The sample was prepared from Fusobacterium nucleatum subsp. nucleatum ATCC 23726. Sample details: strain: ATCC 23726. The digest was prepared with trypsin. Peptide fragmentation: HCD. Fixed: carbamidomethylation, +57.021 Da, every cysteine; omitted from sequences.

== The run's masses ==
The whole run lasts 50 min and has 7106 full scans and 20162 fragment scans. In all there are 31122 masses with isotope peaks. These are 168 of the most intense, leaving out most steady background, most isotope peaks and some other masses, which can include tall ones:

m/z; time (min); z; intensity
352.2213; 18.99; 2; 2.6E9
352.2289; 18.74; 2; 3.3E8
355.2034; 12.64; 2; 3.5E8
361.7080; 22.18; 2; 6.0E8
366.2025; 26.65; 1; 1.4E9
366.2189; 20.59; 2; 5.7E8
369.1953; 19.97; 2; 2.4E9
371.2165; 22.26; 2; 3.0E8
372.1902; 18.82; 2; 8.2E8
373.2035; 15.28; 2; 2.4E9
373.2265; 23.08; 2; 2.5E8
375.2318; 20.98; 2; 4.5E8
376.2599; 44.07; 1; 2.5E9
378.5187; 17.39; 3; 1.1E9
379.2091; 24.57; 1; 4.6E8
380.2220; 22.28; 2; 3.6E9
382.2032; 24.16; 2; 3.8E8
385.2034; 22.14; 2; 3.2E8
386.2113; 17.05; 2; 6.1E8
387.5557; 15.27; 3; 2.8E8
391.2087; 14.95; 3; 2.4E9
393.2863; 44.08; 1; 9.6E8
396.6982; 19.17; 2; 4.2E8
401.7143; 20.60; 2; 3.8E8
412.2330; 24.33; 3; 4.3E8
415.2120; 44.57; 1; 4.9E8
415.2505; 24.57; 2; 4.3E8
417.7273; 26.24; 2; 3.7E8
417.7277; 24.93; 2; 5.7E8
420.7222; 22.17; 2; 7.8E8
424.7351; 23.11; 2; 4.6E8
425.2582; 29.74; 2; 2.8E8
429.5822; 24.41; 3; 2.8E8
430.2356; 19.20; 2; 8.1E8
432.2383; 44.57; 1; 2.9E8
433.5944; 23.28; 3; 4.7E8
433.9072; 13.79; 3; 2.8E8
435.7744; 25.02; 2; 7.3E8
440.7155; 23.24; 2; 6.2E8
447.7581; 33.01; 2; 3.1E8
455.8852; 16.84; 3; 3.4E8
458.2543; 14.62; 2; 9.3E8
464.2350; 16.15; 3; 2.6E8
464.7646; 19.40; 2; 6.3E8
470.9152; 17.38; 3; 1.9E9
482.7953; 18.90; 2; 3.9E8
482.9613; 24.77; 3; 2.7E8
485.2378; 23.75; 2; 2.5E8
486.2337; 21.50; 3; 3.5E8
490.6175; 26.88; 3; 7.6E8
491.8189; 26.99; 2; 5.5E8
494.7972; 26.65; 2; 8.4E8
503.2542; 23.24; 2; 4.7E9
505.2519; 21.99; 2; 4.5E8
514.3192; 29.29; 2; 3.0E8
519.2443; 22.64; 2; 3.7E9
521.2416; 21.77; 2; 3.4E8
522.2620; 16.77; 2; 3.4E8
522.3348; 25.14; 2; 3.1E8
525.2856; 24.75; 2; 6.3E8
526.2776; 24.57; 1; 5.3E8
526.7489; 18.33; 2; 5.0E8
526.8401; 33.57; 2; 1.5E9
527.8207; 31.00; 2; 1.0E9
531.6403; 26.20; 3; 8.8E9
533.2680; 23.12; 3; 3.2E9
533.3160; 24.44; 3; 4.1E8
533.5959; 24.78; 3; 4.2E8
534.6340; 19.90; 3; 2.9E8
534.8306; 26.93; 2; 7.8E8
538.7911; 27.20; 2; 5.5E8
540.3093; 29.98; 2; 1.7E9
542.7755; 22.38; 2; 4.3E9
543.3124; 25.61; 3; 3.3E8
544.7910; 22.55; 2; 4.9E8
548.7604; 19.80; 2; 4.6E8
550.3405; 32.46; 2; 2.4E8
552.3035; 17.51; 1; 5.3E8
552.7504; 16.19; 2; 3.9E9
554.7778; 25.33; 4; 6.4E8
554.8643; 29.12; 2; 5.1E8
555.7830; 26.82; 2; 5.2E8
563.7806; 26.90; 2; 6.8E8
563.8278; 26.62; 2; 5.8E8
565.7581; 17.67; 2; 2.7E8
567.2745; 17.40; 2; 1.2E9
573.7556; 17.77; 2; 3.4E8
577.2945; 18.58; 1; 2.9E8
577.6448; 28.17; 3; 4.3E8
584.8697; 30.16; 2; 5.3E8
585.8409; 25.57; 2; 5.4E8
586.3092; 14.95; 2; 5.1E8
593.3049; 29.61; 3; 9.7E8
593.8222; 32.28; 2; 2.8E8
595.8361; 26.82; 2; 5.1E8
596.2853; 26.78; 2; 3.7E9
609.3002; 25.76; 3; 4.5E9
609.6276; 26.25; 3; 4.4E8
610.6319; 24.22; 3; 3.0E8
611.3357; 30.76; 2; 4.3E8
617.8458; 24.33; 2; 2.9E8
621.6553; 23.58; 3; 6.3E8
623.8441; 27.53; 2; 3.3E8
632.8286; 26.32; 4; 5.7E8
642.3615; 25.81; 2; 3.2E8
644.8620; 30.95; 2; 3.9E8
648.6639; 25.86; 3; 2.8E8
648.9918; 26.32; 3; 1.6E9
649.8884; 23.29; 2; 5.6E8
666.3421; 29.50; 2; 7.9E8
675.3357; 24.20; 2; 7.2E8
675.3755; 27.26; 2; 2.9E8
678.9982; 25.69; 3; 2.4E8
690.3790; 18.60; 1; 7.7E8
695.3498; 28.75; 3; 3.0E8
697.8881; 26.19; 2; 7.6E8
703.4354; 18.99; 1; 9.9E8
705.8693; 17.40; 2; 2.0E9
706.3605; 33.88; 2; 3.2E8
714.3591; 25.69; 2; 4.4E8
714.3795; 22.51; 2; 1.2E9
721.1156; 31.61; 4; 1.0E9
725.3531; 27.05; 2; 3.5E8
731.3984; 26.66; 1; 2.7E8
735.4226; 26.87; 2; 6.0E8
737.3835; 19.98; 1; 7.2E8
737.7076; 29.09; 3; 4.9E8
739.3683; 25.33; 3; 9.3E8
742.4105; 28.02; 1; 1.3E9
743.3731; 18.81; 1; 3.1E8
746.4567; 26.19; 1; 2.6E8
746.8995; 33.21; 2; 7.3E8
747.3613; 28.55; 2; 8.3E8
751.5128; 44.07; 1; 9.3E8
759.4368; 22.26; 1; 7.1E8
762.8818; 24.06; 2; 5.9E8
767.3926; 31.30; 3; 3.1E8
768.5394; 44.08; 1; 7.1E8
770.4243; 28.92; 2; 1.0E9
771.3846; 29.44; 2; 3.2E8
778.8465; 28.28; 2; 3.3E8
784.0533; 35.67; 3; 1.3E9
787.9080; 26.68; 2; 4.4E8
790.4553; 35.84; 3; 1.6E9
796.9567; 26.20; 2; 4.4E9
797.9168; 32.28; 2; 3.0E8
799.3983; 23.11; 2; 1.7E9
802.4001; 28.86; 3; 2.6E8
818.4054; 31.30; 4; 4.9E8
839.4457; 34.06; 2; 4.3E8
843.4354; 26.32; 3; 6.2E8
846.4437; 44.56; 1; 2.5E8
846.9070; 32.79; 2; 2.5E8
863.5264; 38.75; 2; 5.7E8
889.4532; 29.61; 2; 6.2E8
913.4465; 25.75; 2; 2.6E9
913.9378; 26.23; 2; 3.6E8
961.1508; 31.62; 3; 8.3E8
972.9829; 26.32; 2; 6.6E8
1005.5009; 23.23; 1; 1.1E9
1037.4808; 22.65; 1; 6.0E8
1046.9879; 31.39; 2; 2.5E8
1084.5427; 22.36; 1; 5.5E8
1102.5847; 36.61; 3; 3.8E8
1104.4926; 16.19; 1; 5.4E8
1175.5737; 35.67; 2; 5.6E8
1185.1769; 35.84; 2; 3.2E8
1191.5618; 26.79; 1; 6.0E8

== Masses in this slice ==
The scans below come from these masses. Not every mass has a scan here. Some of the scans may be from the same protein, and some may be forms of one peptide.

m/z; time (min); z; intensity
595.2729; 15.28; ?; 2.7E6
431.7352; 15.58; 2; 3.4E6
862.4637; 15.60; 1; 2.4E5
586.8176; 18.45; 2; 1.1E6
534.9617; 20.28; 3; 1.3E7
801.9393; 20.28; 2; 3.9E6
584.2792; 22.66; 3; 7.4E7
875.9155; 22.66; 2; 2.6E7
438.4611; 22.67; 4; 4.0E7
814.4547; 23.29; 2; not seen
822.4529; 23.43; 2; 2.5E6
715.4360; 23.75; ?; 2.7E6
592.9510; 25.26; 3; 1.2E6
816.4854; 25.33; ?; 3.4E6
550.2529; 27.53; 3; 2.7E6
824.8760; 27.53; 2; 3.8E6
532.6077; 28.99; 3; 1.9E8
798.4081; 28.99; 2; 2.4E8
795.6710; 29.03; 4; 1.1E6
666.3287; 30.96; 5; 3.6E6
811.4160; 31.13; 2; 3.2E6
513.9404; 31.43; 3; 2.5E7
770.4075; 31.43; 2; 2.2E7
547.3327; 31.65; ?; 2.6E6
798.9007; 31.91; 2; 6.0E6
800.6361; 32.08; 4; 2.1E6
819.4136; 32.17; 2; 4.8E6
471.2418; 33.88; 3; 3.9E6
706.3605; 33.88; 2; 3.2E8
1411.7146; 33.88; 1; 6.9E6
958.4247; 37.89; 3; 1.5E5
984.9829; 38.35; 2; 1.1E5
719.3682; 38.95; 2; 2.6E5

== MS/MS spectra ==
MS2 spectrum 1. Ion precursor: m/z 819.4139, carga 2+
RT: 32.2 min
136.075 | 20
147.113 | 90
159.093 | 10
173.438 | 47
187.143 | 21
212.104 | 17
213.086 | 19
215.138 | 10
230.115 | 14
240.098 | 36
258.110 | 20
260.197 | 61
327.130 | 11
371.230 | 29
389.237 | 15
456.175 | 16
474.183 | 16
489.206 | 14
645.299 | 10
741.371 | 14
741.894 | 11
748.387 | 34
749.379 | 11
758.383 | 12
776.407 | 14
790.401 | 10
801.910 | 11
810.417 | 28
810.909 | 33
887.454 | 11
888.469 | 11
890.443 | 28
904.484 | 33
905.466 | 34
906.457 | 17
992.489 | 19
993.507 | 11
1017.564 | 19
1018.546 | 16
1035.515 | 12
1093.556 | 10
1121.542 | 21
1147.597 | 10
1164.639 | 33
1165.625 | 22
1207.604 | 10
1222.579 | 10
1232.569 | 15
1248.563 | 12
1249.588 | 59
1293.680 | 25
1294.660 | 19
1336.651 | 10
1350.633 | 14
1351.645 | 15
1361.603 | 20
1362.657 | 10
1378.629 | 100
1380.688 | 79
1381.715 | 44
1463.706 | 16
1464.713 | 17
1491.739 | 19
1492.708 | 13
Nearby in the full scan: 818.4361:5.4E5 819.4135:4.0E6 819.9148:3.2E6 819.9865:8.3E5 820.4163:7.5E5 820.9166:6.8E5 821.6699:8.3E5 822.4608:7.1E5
Top candidate: (ac)-NTSEFIRPFDEIK
P(correct): 0.90
Fragment ions: y1 at 147.11, a2 at 230.12, b2-H2O at 240.10, b2 at 258.11, y2 at 260.20, b3-H2O at 327.13, y3-H2O at 371.23, y3 at 389.24, b4-H2O at 456.18, b4 at 474.18, y12^2 at 741.37, y6 at 748.39, precursor-H2O^2 at 810.42, precursor-NH3^2 at 810.91, y7-NH3 at 887.45, b7 at 890.44, y7 at 904.48, y8 at 1017.56, y9-NH3 at 1147.60, y9 at 1164.64, b10-NH3 at 1232.57, b10 at 1249.59, y10 at 1293.68, a11 at 1350.63, a11 13C at 1351.65, b11-NH3 at 1361.60, b11 at 1378.63, y12-NH3 at 1464.71, b12 at 1491.74

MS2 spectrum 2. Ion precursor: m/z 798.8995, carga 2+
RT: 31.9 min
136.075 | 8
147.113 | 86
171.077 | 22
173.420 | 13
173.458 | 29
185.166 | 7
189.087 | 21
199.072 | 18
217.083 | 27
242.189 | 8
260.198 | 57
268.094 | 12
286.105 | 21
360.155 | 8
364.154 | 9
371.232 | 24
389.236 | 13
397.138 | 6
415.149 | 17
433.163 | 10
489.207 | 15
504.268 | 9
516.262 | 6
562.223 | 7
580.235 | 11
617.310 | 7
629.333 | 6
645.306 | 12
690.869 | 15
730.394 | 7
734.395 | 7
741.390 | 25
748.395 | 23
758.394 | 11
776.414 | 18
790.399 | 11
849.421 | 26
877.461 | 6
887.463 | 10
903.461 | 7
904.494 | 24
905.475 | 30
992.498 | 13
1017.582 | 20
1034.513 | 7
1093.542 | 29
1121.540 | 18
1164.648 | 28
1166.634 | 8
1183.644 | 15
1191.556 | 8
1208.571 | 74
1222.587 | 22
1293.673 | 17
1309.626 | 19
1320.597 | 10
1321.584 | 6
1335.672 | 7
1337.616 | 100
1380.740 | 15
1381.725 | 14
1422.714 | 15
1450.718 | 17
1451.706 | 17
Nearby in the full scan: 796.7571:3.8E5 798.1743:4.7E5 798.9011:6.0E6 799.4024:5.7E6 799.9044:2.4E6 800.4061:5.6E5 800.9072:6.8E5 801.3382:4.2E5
Relative to scan 1, this peptide measures about 41.03 Da lighter. The peaks in common include scan 1's y1, y2, y3, y6, y7, y8, y9 and y10. Shifted by that mass: scan 1's b2 to 217.08, b4 to 433.16, b7 to 849.42, b10 to 1208.57, b11 to 1337.62.
Top candidate: N(deam)TSEFIRPFDEIK
P(correct): 0.99
Fragment ions: y1 at 147.11, a2 at 189.09, b2-H2O at 199.07, b2 at 217.08, y2-H2O at 242.19, y2 at 260.20, b3-H2O at 286.11, SEF internal at 364.15, y3-H2O at 371.23, y3 at 389.24, b4-H2O at 415.15, b4 at 433.16, y4 at 504.27, RPFD internal at 516.26, b5-H2O at 562.22, b5 at 580.24, y11^2 at 690.87, y6-H2O at 730.39, y12^2 at 741.39, y6 at 748.40, precursor-NH3^2 at 790.40, b7 at 849.42, y7-NH3 at 887.46, y7 at 904.49, y8 at 1017.58, b9 at 1093.54, y9 at 1164.65, b10-NH3 at 1191.56, b10 at 1208.57, y10 at 1293.67, a11 at 1309.63, b11-NH3 at 1320.60, b11 at 1337.62, y11 at 1380.74, b12 at 1450.72

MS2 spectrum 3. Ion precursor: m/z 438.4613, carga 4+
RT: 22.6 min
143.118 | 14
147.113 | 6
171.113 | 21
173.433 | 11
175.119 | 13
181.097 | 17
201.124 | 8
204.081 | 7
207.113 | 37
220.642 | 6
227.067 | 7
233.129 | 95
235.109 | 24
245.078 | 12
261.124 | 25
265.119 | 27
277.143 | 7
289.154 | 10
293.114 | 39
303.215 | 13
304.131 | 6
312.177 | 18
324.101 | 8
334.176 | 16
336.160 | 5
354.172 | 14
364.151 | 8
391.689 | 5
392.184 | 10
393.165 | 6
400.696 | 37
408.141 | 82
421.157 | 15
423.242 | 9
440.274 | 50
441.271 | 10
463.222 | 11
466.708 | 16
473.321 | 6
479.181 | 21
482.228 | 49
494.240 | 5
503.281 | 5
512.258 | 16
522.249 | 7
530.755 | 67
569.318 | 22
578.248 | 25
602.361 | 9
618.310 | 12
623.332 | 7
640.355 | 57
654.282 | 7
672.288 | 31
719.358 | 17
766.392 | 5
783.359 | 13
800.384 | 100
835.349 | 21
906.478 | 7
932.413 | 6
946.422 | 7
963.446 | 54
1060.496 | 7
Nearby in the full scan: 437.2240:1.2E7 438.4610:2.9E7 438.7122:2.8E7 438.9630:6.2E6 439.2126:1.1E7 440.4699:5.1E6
Top candidate: VAYEDIPYCAEHRK
P(correct): 0.99
Fragment ions: a2 at 143.12, y1 at 147.11, b2 at 171.11, AY-CO internal at 207.11, y3^2 at 220.64, ED-H2O internal at 227.07, PY-CO internal at 233.13, AY internal at 235.11, ED internal at 245.08, PY internal at 261.12, YE-CO internal at 265.12, YE internal at 293.11, y2 at 303.22, YC internal at 324.10, b3 at 334.18, y8^3 at 354.17, AYE internal at 364.15, y6-H2O^2 at 391.69, y6-NH3^2 at 392.18, y6^2 at 400.70, YED internal at 408.14, PYC internal at 421.16, y3-NH3 at 423.24, y3 at 440.27, b4 at 463.22, AYED internal at 479.18, y7^2 at 482.23, y8-NH3^2 at 522.25, y8^2 at 530.76, y4 at 569.32, b5 at 578.25, y5-NH3 at 623.33, y5 at 640.36, y6-NH3 at 783.36, y6 at 800.38, y7-NH3 at 946.42, y7 at 963.45, y8 at 1060.50

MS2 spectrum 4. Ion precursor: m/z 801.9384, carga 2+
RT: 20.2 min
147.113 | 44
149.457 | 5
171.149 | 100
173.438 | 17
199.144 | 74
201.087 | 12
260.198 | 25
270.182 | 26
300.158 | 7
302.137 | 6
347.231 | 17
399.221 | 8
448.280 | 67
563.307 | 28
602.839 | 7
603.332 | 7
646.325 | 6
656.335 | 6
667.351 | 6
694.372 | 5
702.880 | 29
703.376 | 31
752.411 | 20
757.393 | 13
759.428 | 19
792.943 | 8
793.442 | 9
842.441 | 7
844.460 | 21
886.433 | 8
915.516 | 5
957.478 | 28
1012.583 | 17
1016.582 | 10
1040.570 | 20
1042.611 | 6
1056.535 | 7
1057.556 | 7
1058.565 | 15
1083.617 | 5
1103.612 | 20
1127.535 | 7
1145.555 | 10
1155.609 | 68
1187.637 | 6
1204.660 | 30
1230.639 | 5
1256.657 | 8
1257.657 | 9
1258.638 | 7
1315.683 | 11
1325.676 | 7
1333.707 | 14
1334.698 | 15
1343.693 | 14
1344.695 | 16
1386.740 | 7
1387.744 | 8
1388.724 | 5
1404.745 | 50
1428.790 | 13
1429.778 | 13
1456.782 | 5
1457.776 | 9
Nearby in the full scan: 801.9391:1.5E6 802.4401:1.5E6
Top candidate: VVAETSTRPVN(deam)TSIK
P(correct): 0.99
Fragment ions: y1 at 147.11, a2 at 171.15, b2 at 199.14, AE internal at 201.09, y2 at 260.20, b3 at 270.18, VAE internal at 300.16, AET internal at 302.14, y3 at 347.23, b4 at 399.22, y4 at 448.28, y5 at 563.31, y11^2 at 602.84, y12^2 at 667.35, y13-NH3^2 at 694.37, y13^2 at 702.88, y13^2 13C at 703.38, y14^2 at 752.41, y7 at 759.43, precursor-H2O^2 at 792.94, precursor-NH3^2 at 793.44, b8 at 844.46, y8 at 915.52, a10 at 1012.58, y9 at 1016.58, b10 at 1040.57, y10 at 1103.61, b11 at 1155.61, y11-NH3 at 1187.64, y11 at 1204.66, b12 at 1256.66, b12 13C at 1257.66, y12-H2O at 1315.68, b13-H2O at 1325.68, y12 at 1333.71, y12 13C at 1334.70, b13 at 1343.69, b13 13C at 1344.70, y13-H2O at 1386.74, y13-H2O 13C at 1387.74, y13 at 1404.75, b14 at 1456.78, b14 13C at 1457.78

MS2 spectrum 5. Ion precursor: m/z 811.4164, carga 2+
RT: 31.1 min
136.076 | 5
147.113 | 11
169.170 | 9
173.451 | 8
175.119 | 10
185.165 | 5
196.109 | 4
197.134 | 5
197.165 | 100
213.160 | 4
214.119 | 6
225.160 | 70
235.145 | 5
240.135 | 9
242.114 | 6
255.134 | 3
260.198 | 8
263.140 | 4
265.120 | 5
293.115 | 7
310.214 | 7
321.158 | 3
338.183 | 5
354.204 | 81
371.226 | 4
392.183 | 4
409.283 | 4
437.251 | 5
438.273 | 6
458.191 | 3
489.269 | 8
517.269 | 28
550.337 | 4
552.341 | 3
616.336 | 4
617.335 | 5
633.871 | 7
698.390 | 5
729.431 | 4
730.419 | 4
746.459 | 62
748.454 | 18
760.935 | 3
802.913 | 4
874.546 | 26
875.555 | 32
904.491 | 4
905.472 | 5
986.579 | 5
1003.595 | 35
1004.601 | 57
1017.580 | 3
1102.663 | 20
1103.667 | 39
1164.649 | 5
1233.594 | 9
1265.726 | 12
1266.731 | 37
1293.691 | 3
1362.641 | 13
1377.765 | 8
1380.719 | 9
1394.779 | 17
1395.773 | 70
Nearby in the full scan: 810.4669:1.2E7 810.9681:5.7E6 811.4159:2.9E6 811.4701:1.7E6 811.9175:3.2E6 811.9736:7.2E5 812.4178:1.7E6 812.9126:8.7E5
Top candidate: (+26)-NTSEFIRPFDEIK
P(correct): 0.35
Fragment ions: y1 at 147.11, a2 at 214.12, b2 at 242.11, y2 at 260.20, y3-H2O at 371.23, b4 at 458.19, precursor-NH3^2 at 802.91, y7 at 904.49, y8 at 1017.58, y9 at 1164.65, b10 at 1233.59, y10 at 1293.69, b11 at 1362.64, y11 at 1380.72

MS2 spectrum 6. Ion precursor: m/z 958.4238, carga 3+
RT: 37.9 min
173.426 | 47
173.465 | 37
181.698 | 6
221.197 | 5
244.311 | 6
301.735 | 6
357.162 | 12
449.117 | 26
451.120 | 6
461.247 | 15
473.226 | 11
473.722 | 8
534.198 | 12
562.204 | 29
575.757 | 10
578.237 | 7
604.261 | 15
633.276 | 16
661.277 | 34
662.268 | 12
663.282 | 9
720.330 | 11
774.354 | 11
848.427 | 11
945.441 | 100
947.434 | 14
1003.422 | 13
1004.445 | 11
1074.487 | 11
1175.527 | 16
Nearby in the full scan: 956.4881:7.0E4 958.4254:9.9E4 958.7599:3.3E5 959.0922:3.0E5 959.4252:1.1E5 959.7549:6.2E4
Top candidate: unassigned

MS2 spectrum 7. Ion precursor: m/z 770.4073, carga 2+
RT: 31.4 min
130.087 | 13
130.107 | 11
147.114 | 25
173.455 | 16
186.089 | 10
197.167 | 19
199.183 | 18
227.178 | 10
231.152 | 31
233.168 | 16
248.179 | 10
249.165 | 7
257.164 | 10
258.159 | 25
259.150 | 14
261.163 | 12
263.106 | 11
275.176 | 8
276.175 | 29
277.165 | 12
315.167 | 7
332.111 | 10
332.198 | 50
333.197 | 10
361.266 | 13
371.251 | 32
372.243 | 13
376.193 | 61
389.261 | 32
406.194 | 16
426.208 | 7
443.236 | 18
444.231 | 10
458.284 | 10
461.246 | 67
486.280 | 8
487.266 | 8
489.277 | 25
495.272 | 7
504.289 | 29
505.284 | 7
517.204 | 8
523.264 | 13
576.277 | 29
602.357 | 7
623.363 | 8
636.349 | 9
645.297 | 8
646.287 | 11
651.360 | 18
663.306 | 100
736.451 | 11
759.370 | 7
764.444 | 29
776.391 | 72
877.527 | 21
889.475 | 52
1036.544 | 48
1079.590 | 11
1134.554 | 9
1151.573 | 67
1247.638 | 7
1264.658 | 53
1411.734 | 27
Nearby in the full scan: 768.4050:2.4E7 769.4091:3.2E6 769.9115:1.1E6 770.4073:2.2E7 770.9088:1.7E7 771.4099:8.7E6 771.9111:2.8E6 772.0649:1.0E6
Top candidate: KFIDFLISDEGQK
P(correct): 0.99
Fragment ions: y1-NH3 at 130.09, y1 at 147.11, GQ internal at 186.09, LI-CO internal at 199.18, LI internal at 227.18, FI-CO internal at 233.17, a2 at 248.18, y2-H2O at 257.16, b2-NH3 at 259.15, FI internal at 261.16, DF internal at 263.11, y2 at 275.18, b2 at 276.18, y3-NH3 at 315.17, SDE internal at 332.11, y3 at 332.20, a3 at 361.27, b3-H2O at 371.25, FID internal at 376.19, b3 at 389.26, y4-H2O at 443.24, y4 at 461.25, b4-H2O at 486.28, b4-NH3 at 487.27, IDFL internal at 489.28, b4 at 504.29, FIDF internal at 523.26, y5 at 576.28, a5 at 623.36, y6-H2O at 645.30, b5 at 651.36, y6 at 663.31, a6 at 736.45, y7-NH3 at 759.37, b6 at 764.44, y7 at 776.39, b7 at 877.53, y8 at 889.48, y9 at 1036.54, b9 at 1079.59, y10-NH3 at 1134.55, y10 at 1151.57, b11-H2O at 1247.64, y11 at 1264.66, y12 at 1411.73

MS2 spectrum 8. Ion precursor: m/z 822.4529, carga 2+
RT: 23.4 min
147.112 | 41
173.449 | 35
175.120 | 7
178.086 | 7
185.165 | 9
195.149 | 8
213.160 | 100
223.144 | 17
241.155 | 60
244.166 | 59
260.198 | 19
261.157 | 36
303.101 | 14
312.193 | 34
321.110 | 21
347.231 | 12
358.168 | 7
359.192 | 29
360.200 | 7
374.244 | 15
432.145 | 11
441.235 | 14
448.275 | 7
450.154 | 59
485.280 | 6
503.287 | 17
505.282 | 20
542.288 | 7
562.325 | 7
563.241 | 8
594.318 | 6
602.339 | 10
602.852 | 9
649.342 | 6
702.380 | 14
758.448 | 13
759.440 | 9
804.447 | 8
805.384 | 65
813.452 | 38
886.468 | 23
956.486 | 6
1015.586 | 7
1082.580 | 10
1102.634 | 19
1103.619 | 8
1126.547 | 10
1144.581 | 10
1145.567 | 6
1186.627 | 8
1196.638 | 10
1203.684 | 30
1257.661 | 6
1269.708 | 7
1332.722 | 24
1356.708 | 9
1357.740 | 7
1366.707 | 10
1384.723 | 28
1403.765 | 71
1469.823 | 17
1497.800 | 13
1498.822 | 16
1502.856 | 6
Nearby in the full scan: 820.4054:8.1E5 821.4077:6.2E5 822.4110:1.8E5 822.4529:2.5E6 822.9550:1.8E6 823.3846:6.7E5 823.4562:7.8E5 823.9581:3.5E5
Compared with scan 4, this peptide measures about 41.03 Da heavier. The peaks in common include that scan's y1, y2, y3 and y4. Moved by the same mass: scan 4's b11 to 1196.64, b13 to 1384.72, b14 to 1497.80.
Top candidate: (ac)-VVAETSTRPVNTSIK
P(correct): 0.75
Fragment ions: y1 at 147.11, a2 at 213.16, b2-H2O at 223.14, b2 at 241.16, y2 at 260.20, b3 at 312.19, y3 at 347.23, b4 at 441.24, y4 at 448.28, b5 at 542.29, y5 at 562.33, y11^2 at 602.34, b12^2 at 649.34, y13^2 at 702.38, y7 at 758.45, precursor-H2O^2 at 813.45, b8 at 886.47, y9 at 1015.59, b10 at 1082.58, y10 at 1102.63, y11-NH3 at 1186.63, b11 at 1196.64, y11 at 1203.68, y12 at 1332.72, b13-H2O at 1366.71, b13 at 1384.72, y13 at 1403.77, b14 at 1497.80, y14 at 1502.86

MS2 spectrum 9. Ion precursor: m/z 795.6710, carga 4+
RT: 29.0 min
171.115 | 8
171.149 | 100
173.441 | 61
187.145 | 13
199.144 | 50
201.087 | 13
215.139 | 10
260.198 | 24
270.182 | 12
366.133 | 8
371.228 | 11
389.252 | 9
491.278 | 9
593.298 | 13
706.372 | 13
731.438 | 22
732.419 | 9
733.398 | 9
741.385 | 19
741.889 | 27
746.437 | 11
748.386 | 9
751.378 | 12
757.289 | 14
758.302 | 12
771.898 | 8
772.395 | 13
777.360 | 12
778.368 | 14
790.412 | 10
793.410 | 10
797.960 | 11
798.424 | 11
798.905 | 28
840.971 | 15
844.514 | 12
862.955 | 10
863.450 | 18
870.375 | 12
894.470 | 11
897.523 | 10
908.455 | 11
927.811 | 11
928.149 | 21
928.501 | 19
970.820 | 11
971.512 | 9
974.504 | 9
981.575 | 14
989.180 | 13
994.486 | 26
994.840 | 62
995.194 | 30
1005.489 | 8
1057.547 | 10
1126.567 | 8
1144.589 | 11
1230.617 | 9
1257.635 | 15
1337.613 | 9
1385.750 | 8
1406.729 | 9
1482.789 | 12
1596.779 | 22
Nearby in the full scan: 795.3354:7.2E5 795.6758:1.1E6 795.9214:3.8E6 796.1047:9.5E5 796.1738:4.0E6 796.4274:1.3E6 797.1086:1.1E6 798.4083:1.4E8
Relative to scan 4, the neutral mass is about 1576.79 Da heavier. Shared peaks include that scan's b2, b3 and y2.
Top candidate: VVAETSTRPVNTSIKN(deam)TSEFIRPFDEIK
P(correct): 0.85
Fragment ions: a2 at 171.15, b2 at 199.14, y2 at 260.20, b3 at 270.18, y3-H2O at 371.23, y12^2 at 741.39, y12^2 13C at 741.89, y6 at 748.39, y13^2 at 798.91, y14^2 at 862.96, y14^2 13C at 863.45, y24^3 at 927.81, y24^3 13C at 928.15, y25^3 at 970.82, y13 at 1596.78

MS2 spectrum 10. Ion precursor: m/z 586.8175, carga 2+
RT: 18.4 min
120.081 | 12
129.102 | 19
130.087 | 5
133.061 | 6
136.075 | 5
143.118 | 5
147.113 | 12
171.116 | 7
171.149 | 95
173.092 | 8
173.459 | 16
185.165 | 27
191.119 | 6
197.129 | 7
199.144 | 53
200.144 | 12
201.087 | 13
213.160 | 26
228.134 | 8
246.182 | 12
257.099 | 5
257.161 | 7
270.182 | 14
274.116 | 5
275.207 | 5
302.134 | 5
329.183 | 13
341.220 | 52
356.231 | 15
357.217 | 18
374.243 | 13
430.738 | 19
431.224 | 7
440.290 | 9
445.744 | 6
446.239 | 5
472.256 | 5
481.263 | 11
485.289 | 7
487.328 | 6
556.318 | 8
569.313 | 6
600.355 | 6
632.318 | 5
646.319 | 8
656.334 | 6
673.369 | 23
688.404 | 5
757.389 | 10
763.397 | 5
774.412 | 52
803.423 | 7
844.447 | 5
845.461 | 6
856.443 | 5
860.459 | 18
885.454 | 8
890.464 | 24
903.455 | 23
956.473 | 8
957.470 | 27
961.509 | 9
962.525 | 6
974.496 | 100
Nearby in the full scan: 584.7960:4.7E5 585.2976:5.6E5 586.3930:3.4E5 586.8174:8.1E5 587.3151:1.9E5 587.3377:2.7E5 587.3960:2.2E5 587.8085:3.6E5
Compared with scan 4, the neutral mass is about 430.24 Da lighter. The peaks in common include that scan's b2, b3 and b8. Moved by the same mass: scan 4's y5 to 133.06 (y1 here), y7 to 329.18 (y3 here), y10 to 673.37 (y6 here), y11 to 774.41 (y7 here), y12 to 903.46 (y8 here).
Top candidate: VVAETSTRPVN
P(correct): 0.99
Fragment ions: y1 at 133.06, a2 at 171.15, AE-CO internal at 173.09, PV internal at 197.13, b2 at 199.14, AE internal at 201.09, b3 at 270.18, AET internal at 302.13, y3 at 329.18, TSTR internal at 446.24, y4 at 485.29, y6-NH3 at 656.33, y6 at 673.37, y7-NH3 at 757.39, y7 at 774.41, b8 at 844.45, y8 at 903.46, y9-H2O at 956.47, y9-NH3 at 957.47, y9 at 974.50

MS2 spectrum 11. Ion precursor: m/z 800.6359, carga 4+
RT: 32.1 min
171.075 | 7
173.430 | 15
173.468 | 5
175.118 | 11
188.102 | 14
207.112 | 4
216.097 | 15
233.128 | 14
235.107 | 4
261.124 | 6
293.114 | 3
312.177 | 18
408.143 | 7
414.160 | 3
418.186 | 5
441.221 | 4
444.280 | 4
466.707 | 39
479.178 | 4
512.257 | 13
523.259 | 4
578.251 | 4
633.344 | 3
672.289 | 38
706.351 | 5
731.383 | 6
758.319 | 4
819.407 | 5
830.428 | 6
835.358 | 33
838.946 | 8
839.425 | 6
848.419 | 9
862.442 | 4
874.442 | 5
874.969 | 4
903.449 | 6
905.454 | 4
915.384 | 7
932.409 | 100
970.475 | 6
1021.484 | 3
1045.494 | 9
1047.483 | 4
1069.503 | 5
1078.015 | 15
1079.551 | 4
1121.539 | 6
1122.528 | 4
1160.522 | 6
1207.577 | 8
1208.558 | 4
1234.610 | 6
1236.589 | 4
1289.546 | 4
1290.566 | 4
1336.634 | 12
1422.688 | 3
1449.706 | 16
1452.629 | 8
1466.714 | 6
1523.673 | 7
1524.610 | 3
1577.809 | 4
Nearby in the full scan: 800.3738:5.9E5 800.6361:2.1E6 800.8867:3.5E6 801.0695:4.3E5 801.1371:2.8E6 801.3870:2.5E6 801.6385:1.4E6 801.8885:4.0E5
Top candidate: NTSEFIRPFDEIKVAYEDIPYCAEHR
P(correct): 0.99
Fragment ions: y1 at 175.12, a2 at 188.10, AY-CO internal at 207.11, b2 at 216.10, PY-CO internal at 233.13, AY internal at 235.11, PY internal at 261.12, YE internal at 293.11, y2 at 312.18, YED internal at 408.14, b4-H2O at 414.16, y6^2 at 418.19, y3 at 441.22, y7^2 at 466.71, AYED internal at 479.18, y4 at 512.26, y5 at 672.29, b7-H2O at 830.43, y6 at 835.36, b14^2 at 838.95, b7 at 848.42, b15^2 at 874.44, y7-NH3 at 915.38, y7 at 932.41, y8 at 1045.49, b18-NH3^2 at 1069.50, b18^2 at 1078.02, y9 at 1160.52, b10 at 1207.58, y10 at 1289.55, b11 at 1336.63, b12 at 1449.71, y11 at 1452.63, y12 at 1523.67, b13 at 1577.81

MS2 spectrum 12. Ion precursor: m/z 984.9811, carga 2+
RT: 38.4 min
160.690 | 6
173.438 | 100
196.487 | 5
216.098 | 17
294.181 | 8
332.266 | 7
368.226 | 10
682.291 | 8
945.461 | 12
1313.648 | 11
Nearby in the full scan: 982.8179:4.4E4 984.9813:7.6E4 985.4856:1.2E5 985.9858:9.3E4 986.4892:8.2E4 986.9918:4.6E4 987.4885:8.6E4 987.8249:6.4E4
Top candidate: SQVNQVFEELISDADFK
P(correct): 0.85
Fragment ions: b2 at 216.10, y2 at 294.18, y6 at 682.29, y11 at 1313.65

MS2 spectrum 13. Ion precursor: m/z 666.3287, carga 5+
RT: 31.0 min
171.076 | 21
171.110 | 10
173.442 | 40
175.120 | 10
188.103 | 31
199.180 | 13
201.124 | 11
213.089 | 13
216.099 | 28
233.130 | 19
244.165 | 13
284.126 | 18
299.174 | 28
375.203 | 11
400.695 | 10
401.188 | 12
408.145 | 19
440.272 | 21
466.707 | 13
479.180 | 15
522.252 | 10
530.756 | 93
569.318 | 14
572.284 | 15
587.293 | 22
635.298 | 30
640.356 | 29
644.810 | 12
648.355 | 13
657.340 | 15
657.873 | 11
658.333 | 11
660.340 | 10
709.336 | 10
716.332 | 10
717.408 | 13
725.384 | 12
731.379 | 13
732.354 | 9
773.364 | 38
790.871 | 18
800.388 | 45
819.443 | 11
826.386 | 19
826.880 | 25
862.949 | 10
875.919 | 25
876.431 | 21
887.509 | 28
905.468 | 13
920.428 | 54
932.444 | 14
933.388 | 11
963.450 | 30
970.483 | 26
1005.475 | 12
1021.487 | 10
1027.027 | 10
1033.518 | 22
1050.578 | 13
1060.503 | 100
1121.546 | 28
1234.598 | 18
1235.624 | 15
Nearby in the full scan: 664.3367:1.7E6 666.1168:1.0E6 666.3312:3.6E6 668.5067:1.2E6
Compared with scan 11, this peptide measures about 128.09 Da heavier. The peaks in common include scan 11's b2. Moved by the same mass: scan 11's y2 to 440.27 (y3 here), y3 to 569.32 (y4 here), y4 to 640.36 (y5 here), y5 to 800.39 (y6 here), y6 to 963.45 (y7 here).
Top candidate: NTSEFIRPFDEIKVAYEDIPYCAEHRK
P(correct): 0.99
Fragment ions: a2 at 188.10, b2 at 216.10, y6^2 at 400.70, YED internal at 408.15, y3 at 440.27, AYED internal at 479.18, y8^2 at 530.76, y4 at 569.32, y9^2 at 587.29, y5 at 640.36, y10^2 at 644.81, y11^2 at 709.34, y12^2 at 790.87, y6 at 800.39, y13^2 at 826.39, y13^2 13C at 826.88, y14^2 at 875.92, y7 at 963.45, y8 at 1060.50

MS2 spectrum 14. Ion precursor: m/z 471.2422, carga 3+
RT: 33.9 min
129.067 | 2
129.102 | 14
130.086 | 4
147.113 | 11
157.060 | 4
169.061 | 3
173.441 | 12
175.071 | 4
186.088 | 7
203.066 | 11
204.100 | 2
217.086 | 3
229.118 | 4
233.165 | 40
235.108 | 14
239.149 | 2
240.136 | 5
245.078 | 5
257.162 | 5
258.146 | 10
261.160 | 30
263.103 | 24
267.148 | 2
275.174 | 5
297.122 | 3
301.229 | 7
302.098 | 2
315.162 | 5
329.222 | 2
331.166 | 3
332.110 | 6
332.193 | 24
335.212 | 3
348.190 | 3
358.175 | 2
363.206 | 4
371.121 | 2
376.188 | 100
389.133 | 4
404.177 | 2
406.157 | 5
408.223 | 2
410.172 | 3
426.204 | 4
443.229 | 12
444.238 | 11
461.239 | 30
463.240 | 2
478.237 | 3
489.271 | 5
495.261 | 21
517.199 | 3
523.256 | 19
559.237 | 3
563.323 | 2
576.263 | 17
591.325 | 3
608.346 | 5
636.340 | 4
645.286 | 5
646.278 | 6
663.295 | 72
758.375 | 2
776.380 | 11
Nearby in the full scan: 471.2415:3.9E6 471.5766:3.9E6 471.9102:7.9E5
Against scan 7, the neutral mass is about 128.10 Da lighter. Shared peaks include that scan's y1, y2, y3, y4, y5, y6 and y7. Moved by the same mass: scan 7's b3 to 261.16 (b2 here), b4 to 376.19 (b3 here), b5 to 523.26 (b4 here), b6 to 636.34 (b5 here).
Top candidate: FIDFLISDEGQK
P(correct): 0.99
Fragment ions: y1-H2O at 129.10, y1-NH3 at 130.09, y1 at 147.11, SD-CO internal at 175.07, GQ internal at 186.09, SD internal at 203.07, ID internal at 229.12, a2 at 233.17, DF-CO internal at 235.11, DE internal at 245.08, y2-H2O at 257.16, y2-NH3 at 258.15, b2 at 261.16, DF internal at 263.10, y2 at 275.17, DEG internal at 302.10, SDE internal at 332.11, y3 at 332.19, a3 at 348.19, b3-H2O at 358.18, b3 at 376.19, SDEG internal at 389.13, y4-H2O at 443.23, y4 at 461.24, IDFL internal at 489.27, a4 at 495.26, b4 at 523.26, y5-NH3 at 559.24, y5 at 576.26, a5 at 608.35, b5 at 636.34, y6-H2O at 645.29, y6 at 663.30, y7-H2O at 758.38, y7 at 776.38

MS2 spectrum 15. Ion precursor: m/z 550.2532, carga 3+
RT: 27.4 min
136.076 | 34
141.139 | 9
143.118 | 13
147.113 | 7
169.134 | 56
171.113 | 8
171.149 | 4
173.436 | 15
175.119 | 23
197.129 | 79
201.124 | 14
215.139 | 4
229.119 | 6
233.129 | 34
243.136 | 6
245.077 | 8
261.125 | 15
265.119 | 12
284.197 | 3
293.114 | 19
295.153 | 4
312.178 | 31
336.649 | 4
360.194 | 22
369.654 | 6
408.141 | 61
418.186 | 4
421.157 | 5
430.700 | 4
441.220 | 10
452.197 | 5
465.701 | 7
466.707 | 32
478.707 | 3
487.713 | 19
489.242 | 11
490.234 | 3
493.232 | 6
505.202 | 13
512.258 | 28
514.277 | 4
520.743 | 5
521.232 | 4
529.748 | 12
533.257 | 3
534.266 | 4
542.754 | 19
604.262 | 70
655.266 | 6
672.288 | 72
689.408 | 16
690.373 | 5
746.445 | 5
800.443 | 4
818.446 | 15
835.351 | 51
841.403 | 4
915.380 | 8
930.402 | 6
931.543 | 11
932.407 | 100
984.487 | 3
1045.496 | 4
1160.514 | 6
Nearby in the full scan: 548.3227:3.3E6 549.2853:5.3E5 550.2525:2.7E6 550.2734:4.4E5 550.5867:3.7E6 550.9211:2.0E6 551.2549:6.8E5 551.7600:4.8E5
Against scan 11, this peptide measures about 1550.78 Da lighter. Shared peaks include that scan's y4, y5, y6, y6^2, y7, y7^2, y8 and y9.
Top candidate: (+26)-VAYEDIPYCAEHR
P(correct): 0.90
Fragment ions: Y immonium at 136.08, a2 at 169.13, y1 at 175.12, b2 at 197.13, DI-CO internal at 201.12, DI internal at 229.12, PY-CO internal at 233.13, ED internal at 245.08, PY internal at 261.13, YE-CO internal at 265.12, YE internal at 293.11, y2-NH3 at 295.15, y2 at 312.18, y5^2 at 336.65, b3 at 360.19, YED internal at 408.14, y6^2 at 418.19, PYC internal at 421.16, y3 at 441.22, y7^2 at 466.71, y4 at 512.26, b5 at 604.26, y5-NH3 at 655.27, y5 at 672.29, y6 at 835.35, y7-NH3 at 915.38, y7 at 932.41, y8 at 1045.50, y9 at 1160.51

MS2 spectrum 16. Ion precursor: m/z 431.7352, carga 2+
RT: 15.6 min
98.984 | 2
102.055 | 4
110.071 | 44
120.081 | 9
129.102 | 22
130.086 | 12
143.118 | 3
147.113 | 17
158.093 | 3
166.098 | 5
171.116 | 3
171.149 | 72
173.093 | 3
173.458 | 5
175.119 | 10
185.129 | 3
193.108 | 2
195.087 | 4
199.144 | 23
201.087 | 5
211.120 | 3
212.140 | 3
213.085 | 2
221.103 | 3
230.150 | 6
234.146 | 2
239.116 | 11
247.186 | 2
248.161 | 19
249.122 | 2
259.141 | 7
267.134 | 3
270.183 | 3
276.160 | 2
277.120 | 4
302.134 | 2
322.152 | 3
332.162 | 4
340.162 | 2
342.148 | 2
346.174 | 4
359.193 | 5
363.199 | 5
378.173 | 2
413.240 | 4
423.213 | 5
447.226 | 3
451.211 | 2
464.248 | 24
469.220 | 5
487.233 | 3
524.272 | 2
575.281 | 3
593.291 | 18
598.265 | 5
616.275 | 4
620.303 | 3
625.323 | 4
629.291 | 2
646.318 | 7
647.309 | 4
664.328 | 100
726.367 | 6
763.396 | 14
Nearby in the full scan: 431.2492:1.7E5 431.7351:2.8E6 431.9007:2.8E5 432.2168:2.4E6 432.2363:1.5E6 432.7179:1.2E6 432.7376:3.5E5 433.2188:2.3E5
Relative to scan 10, the neutral mass is about 310.16 Da lighter. Shared peaks include that scan's b2 and b3. Moved by the same mass: that scan's y4 to 175.12 (y1 here), y6 to 363.20 (y3 here), y7 to 464.25 (y4 here), y8 to 593.29 (y5 here), y9 to 664.33 (y6 here).
Top candidate: VVAETSTR
P(correct): 0.99
Fragment ions: E immonium at 102.06, y1-NH3 at 158.09, a2 at 171.15, AE-CO internal at 173.09, y1 at 175.12, b2 at 199.14, AE internal at 201.09, y2-NH3 at 259.14, b3 at 270.18, AET internal at 302.13, y3-NH3 at 346.17, y3 at 363.20, y4-NH3 at 447.23, y4 at 464.25, y5-H2O at 575.28, y5 at 593.29, y6-H2O at 646.32, y6 at 664.33, y7 at 763.40

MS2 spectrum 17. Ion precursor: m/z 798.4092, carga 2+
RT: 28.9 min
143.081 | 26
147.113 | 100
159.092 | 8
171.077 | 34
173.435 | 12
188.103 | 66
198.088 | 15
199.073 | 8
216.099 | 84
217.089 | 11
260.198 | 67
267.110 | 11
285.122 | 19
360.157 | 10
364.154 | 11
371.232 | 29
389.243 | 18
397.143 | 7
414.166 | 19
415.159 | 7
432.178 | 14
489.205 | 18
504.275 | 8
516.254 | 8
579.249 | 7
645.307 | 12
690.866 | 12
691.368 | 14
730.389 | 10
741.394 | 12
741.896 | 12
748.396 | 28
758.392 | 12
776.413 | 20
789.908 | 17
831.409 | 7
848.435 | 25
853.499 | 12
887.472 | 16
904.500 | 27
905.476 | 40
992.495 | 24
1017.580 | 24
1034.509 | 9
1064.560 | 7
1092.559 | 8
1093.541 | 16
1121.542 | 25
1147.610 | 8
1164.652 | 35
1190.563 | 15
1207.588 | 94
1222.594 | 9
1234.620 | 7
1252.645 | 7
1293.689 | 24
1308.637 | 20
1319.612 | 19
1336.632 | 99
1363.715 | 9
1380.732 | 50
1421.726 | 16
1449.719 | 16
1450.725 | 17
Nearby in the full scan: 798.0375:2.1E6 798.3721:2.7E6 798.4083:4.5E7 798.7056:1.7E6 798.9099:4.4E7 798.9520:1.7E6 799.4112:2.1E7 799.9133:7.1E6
Against scan 2, the neutral mass is about 0.98 Da lighter. Shared peaks include scan 2's y6, y7, y8, y9, y10, y11, y11^2 and y12^2. Shifted by that mass: scan 2's b2 to 216.10, b4 to 432.18, b5 to 579.25, b7 to 848.44, b9 to 1092.56.
Top candidate: NTSEFIRPFDEIK
P(correct): 0.99
Fragment ions: y1 at 147.11, a2 at 188.10, b2-H2O at 198.09, b2-NH3 at 199.07, b2 at 216.10, y2 at 260.20, b3-H2O at 285.12, PFD internal at 360.16, SEF internal at 364.15, y3-H2O at 371.23, y3 at 389.24, b4-H2O at 414.17, b4 at 432.18, PFDE internal at 489.21, y4 at 504.28, b5 at 579.25, y11^2 at 690.87, y11^2 13C at 691.37, y6-H2O at 730.39, y12^2 at 741.39, y12^2 13C at 741.90, y6 at 748.40, precursor-NH3^2 at 789.91, b7-NH3 at 831.41, b7 at 848.44, y7-NH3 at 887.47, y7 at 904.50, y8 at 1017.58, a9 at 1064.56, b9 at 1092.56, y9 at 1164.65, b10-NH3 at 1190.56, b10 at 1207.59, y10 at 1293.69, a11 at 1308.64, b11-NH3 at 1319.61, b11 at 1336.63, y11-NH3 at 1363.72, y11 at 1380.73, a12 at 1421.73, b12 at 1449.72, b12 13C at 1450.73

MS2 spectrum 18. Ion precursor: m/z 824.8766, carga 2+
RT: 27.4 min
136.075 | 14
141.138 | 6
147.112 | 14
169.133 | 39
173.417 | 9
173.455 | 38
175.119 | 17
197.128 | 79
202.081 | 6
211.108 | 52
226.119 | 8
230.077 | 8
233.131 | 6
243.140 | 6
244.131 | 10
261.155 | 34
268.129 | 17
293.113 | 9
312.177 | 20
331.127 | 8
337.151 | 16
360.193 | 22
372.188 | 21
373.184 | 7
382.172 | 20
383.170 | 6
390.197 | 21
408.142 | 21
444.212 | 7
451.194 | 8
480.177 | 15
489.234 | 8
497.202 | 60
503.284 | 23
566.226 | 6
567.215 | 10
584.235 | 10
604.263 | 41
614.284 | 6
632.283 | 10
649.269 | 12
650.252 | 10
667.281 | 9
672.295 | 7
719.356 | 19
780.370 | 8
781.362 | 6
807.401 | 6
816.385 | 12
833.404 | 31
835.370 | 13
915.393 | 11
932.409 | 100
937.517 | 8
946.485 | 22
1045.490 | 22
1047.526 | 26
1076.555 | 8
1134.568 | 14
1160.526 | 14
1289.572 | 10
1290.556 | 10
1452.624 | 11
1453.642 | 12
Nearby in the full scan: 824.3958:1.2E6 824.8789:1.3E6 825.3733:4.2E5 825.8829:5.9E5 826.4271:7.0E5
The same neutral mass as scan 15, in a different charge state and at about the same time. Shared peaks include scan 15's b3, b5, y1, y2, y5, y7, y8 and y9.
Top candidate: (+26)-VAYEDIPYCAEHR
P(correct): 0.85
Fragment ions: Y immonium at 136.08, a2 at 169.13, y1 at 175.12, b2 at 197.13, y2 at 312.18, b3 at 360.19, YED internal at 408.14, b4 at 489.23, b5 at 604.26, y5 at 672.30, y7-NH3 at 915.39, y7 at 932.41, y8 at 1045.49, y9 at 1160.53, y10 at 1289.57, y11 at 1452.62

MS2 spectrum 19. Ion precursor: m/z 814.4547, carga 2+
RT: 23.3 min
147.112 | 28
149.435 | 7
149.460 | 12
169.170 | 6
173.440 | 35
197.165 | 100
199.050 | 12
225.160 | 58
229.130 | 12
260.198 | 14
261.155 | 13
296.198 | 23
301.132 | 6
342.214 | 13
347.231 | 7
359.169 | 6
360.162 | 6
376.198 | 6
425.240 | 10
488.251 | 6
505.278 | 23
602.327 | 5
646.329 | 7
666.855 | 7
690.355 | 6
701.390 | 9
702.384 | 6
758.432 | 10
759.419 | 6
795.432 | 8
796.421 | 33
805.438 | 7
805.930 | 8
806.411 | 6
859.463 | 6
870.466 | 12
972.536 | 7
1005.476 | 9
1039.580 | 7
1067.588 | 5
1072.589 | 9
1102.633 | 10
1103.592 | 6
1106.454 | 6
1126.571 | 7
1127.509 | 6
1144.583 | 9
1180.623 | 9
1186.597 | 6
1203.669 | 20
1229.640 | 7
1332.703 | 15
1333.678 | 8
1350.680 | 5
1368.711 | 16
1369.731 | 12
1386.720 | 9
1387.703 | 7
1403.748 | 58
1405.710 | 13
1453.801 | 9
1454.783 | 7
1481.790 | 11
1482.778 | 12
Compared with scan 4, this peptide measures about 25.03 Da heavier. Shared peaks include scan 4's y1, y2 and y3. Shifted by that mass: that scan's b11 to 1180.62, b13 to 1368.71, b14 to 1481.79.
Top candidate: (+26)-VVAETSTRPVNTSIK
P(correct): 0.65
Fragment ions: y1 at 147.11, a2 at 197.17, b2 at 225.16, y2 at 260.20, b3 at 296.20, y3 at 347.23, b4 at 425.24, y11^2 at 602.33, y12^2 at 666.86, y13^2 at 702.38, y7 at 758.43, precursor-H2O^2 at 805.44, precursor-NH3^2 at 805.93, b8 at 870.47, y10 at 1102.63, b11 at 1180.62, y11 at 1203.67, y12 at 1332.70, b13-H2O at 1350.68, b13 at 1368.71, y13-NH3 at 1386.72, y13 at 1403.75, a14 at 1453.80, b14 at 1481.79

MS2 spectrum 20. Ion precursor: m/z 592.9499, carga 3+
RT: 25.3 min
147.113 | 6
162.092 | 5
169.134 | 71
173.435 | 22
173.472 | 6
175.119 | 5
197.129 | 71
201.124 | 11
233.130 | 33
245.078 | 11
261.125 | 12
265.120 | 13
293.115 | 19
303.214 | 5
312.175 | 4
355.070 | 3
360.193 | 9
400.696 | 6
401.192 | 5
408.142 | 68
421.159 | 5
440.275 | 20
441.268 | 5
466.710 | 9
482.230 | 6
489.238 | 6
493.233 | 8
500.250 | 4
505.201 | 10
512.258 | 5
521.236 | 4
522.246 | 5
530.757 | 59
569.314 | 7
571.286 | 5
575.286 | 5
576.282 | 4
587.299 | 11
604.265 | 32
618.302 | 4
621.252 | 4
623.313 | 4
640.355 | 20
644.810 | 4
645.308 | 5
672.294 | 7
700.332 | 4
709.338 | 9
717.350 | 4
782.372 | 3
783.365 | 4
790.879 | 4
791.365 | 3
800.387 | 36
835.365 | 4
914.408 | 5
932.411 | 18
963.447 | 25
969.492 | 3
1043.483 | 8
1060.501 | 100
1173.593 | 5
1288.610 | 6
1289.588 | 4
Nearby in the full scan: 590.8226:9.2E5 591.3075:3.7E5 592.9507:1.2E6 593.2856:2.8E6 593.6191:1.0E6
Against scan 3, this peptide measures about 26.01 Da heavier. Recurring here: that scan's y4, y5, y6, y6^2, y7, y7^2, y8 and y8^2. Moved by the same mass: scan 3's b2 to 197.13, b3 to 360.19, b4 to 489.24, b5 to 604.27.
Top candidate: (+26)-VAYEDIPYCAEHRK
P(correct): 0.90
Fragment ions: y1 at 147.11, a2 at 169.13, b2 at 197.13, PY-CO internal at 233.13, ED internal at 245.08, PY internal at 261.13, YE-CO internal at 265.12, YE internal at 293.12, y2 at 303.21, b3 at 360.19, y6^2 at 400.70, YED internal at 408.14, PYC internal at 421.16, y3 at 440.28, y7^2 at 482.23, b4 at 489.24, y8-NH3^2 at 522.25, y8^2 at 530.76, y4 at 569.31, y9^2 at 587.30, b5 at 604.27, y5 at 640.36, y10^2 at 644.81, y10^2 13C at 645.31, y11-H2O^2 at 700.33, y11^2 at 709.34, b6 at 717.35, y6-H2O at 782.37, y6-NH3 at 783.37, y6 at 800.39, y7 at 963.45, y8-NH3 at 1043.48, y8 at 1060.50, y9 at 1173.59, y10 at 1288.61

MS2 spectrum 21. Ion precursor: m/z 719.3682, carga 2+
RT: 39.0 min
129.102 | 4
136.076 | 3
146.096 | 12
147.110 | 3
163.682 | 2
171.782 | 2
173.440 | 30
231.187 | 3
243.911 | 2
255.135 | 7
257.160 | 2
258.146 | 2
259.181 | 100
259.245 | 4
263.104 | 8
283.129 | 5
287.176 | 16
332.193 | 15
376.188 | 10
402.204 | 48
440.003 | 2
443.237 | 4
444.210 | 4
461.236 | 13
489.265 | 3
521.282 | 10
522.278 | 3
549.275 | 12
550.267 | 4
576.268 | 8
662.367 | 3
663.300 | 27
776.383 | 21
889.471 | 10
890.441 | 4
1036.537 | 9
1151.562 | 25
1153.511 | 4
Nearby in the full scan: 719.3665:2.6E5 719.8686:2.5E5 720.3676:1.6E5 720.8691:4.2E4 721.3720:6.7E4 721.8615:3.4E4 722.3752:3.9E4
Relative to scan 14, the neutral mass is about 26.02 Da heavier. Recurring here: that scan's y1, y3, y4, y5, y6 and y7. Moved by the same mass: that scan's b2 to 287.18, b3 to 402.20, b4 to 549.28, b5 to 662.37.
Top candidate: (+26)-FIDFLISDEGQK
P(correct): 0.85
Fragment ions: y1-H2O at 129.10, a1 at 146.10, y1 at 147.11, y2-NH3 at 258.15, a2 at 259.18, DF internal at 263.10, b2 at 287.18, y3 at 332.19, IDF internal at 376.19, b3 at 402.20, y4-NH3 at 444.21, y4 at 461.24, a4 at 521.28, b4 at 549.28, y5 at 576.27, b5 at 662.37, y6 at 663.30, y7 at 776.38, y8 at 889.47, y9 at 1036.54, y10 at 1151.56

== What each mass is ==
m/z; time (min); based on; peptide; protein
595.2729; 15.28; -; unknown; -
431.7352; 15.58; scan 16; VVAETSTR; ABC transporter, solute-binding protein (D5RBX4)
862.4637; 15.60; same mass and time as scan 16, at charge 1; VVAETSTR; ABC transporter, solute-binding protein (D5RBX4)
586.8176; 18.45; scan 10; VVAETSTRPVN; ABC transporter, solute-binding protein (D5RBX4)
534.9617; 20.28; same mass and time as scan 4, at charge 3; VVAETSTRPVN(deam)TSIK; ABC transporter, solute-binding protein (D5RBX4)
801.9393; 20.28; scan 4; VVAETSTRPVN(deam)TSIK; ABC transporter, solute-binding protein (D5RBX4)
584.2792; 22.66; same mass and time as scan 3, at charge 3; VAYEDIPYCAEHRK; ABC transporter, solute-binding protein (D5RBX4)
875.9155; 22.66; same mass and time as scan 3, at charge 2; VAYEDIPYCAEHRK; ABC transporter, solute-binding protein (D5RBX4)
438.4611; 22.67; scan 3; VAYEDIPYCAEHRK; ABC transporter, solute-binding protein (D5RBX4)
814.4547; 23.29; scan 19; (+26)-VVAETSTRPVNTSIK (uncertain); ABC transporter, solute-binding protein (D5RBX4), if the peptide is right
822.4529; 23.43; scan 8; (ac)-VVAETSTRPVNTSIK (uncertain); ABC transporter, solute-binding protein (D5RBX4), if the peptide is right
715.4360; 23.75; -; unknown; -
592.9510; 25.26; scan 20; (+26)-VAYEDIPYCAEHRK; ABC transporter, solute-binding protein (D5RBX4)
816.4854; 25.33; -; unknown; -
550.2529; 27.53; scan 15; (+26)-VAYEDIPYCAEHR; ABC transporter, solute-binding protein (D5RBX4)
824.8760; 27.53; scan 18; (+26)-VAYEDIPYCAEHR; ABC transporter, solute-binding protein (D5RBX4)
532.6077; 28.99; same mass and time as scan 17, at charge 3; NTSEFIRPFDEIK; ABC transporter, solute-binding protein (D5RBX4)
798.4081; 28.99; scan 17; NTSEFIRPFDEIK; ABC transporter, solute-binding protein (D5RBX4)
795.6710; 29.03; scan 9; VVAETSTRPVNTSIKN(deam)TSEFIRPFDEIK; ABC transporter, solute-binding protein (D5RBX4)
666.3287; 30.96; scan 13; NTSEFIRPFDEIKVAYEDIPYCAEHRK; ABC transporter, solute-binding protein (D5RBX4)
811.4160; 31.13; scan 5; (+26)-NTSEFIRPFDEIK (only a guess); ABC transporter, solute-binding protein (D5RBX4), if the peptide is right
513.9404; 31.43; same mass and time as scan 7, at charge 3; KFIDFLISDEGQK; ABC transporter, solute-binding protein (D5RBX4)
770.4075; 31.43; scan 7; KFIDFLISDEGQK; ABC transporter, solute-binding protein (D5RBX4)
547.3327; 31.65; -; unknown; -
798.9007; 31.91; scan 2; N(deam)TSEFIRPFDEIK; ABC transporter, solute-binding protein (D5RBX4)
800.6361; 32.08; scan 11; NTSEFIRPFDEIKVAYEDIPYCAEHR; ABC transporter, solute-binding protein (D5RBX4)
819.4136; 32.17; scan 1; (ac)-NTSEFIRPFDEIK; ABC transporter, solute-binding protein (D5RBX4)
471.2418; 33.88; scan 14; FIDFLISDEGQK; ABC transporter, solute-binding protein (D5RBX4)
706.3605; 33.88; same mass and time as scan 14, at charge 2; FIDFLISDEGQK; ABC transporter, solute-binding protein (D5RBX4)
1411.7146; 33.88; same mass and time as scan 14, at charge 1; FIDFLISDEGQK; ABC transporter, solute-binding protein (D5RBX4)
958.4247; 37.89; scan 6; unknown; -
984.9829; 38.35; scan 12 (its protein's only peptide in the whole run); SQVNQVFEELISDADFK; site-specific DNA-methyltransferase (adenine-specific) (D5RF10) (rests on one peptide)
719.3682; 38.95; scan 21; (+26)-FIDFLISDEGQK; ABC transporter, solute-binding protein (D5RBX4)

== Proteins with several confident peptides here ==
- Scans 1, 2, 3, 4, 7, 9, 10, 11, 13, 14, 15, 16, 17, 18, 20 and 21: 11 peptides of ABC transporter, solute-binding protein (HMPREF0397_0709, D5RBX4). These scans cover residues 286-340 of its 352 residues. Scans 5, 8 and 19 may belong here too.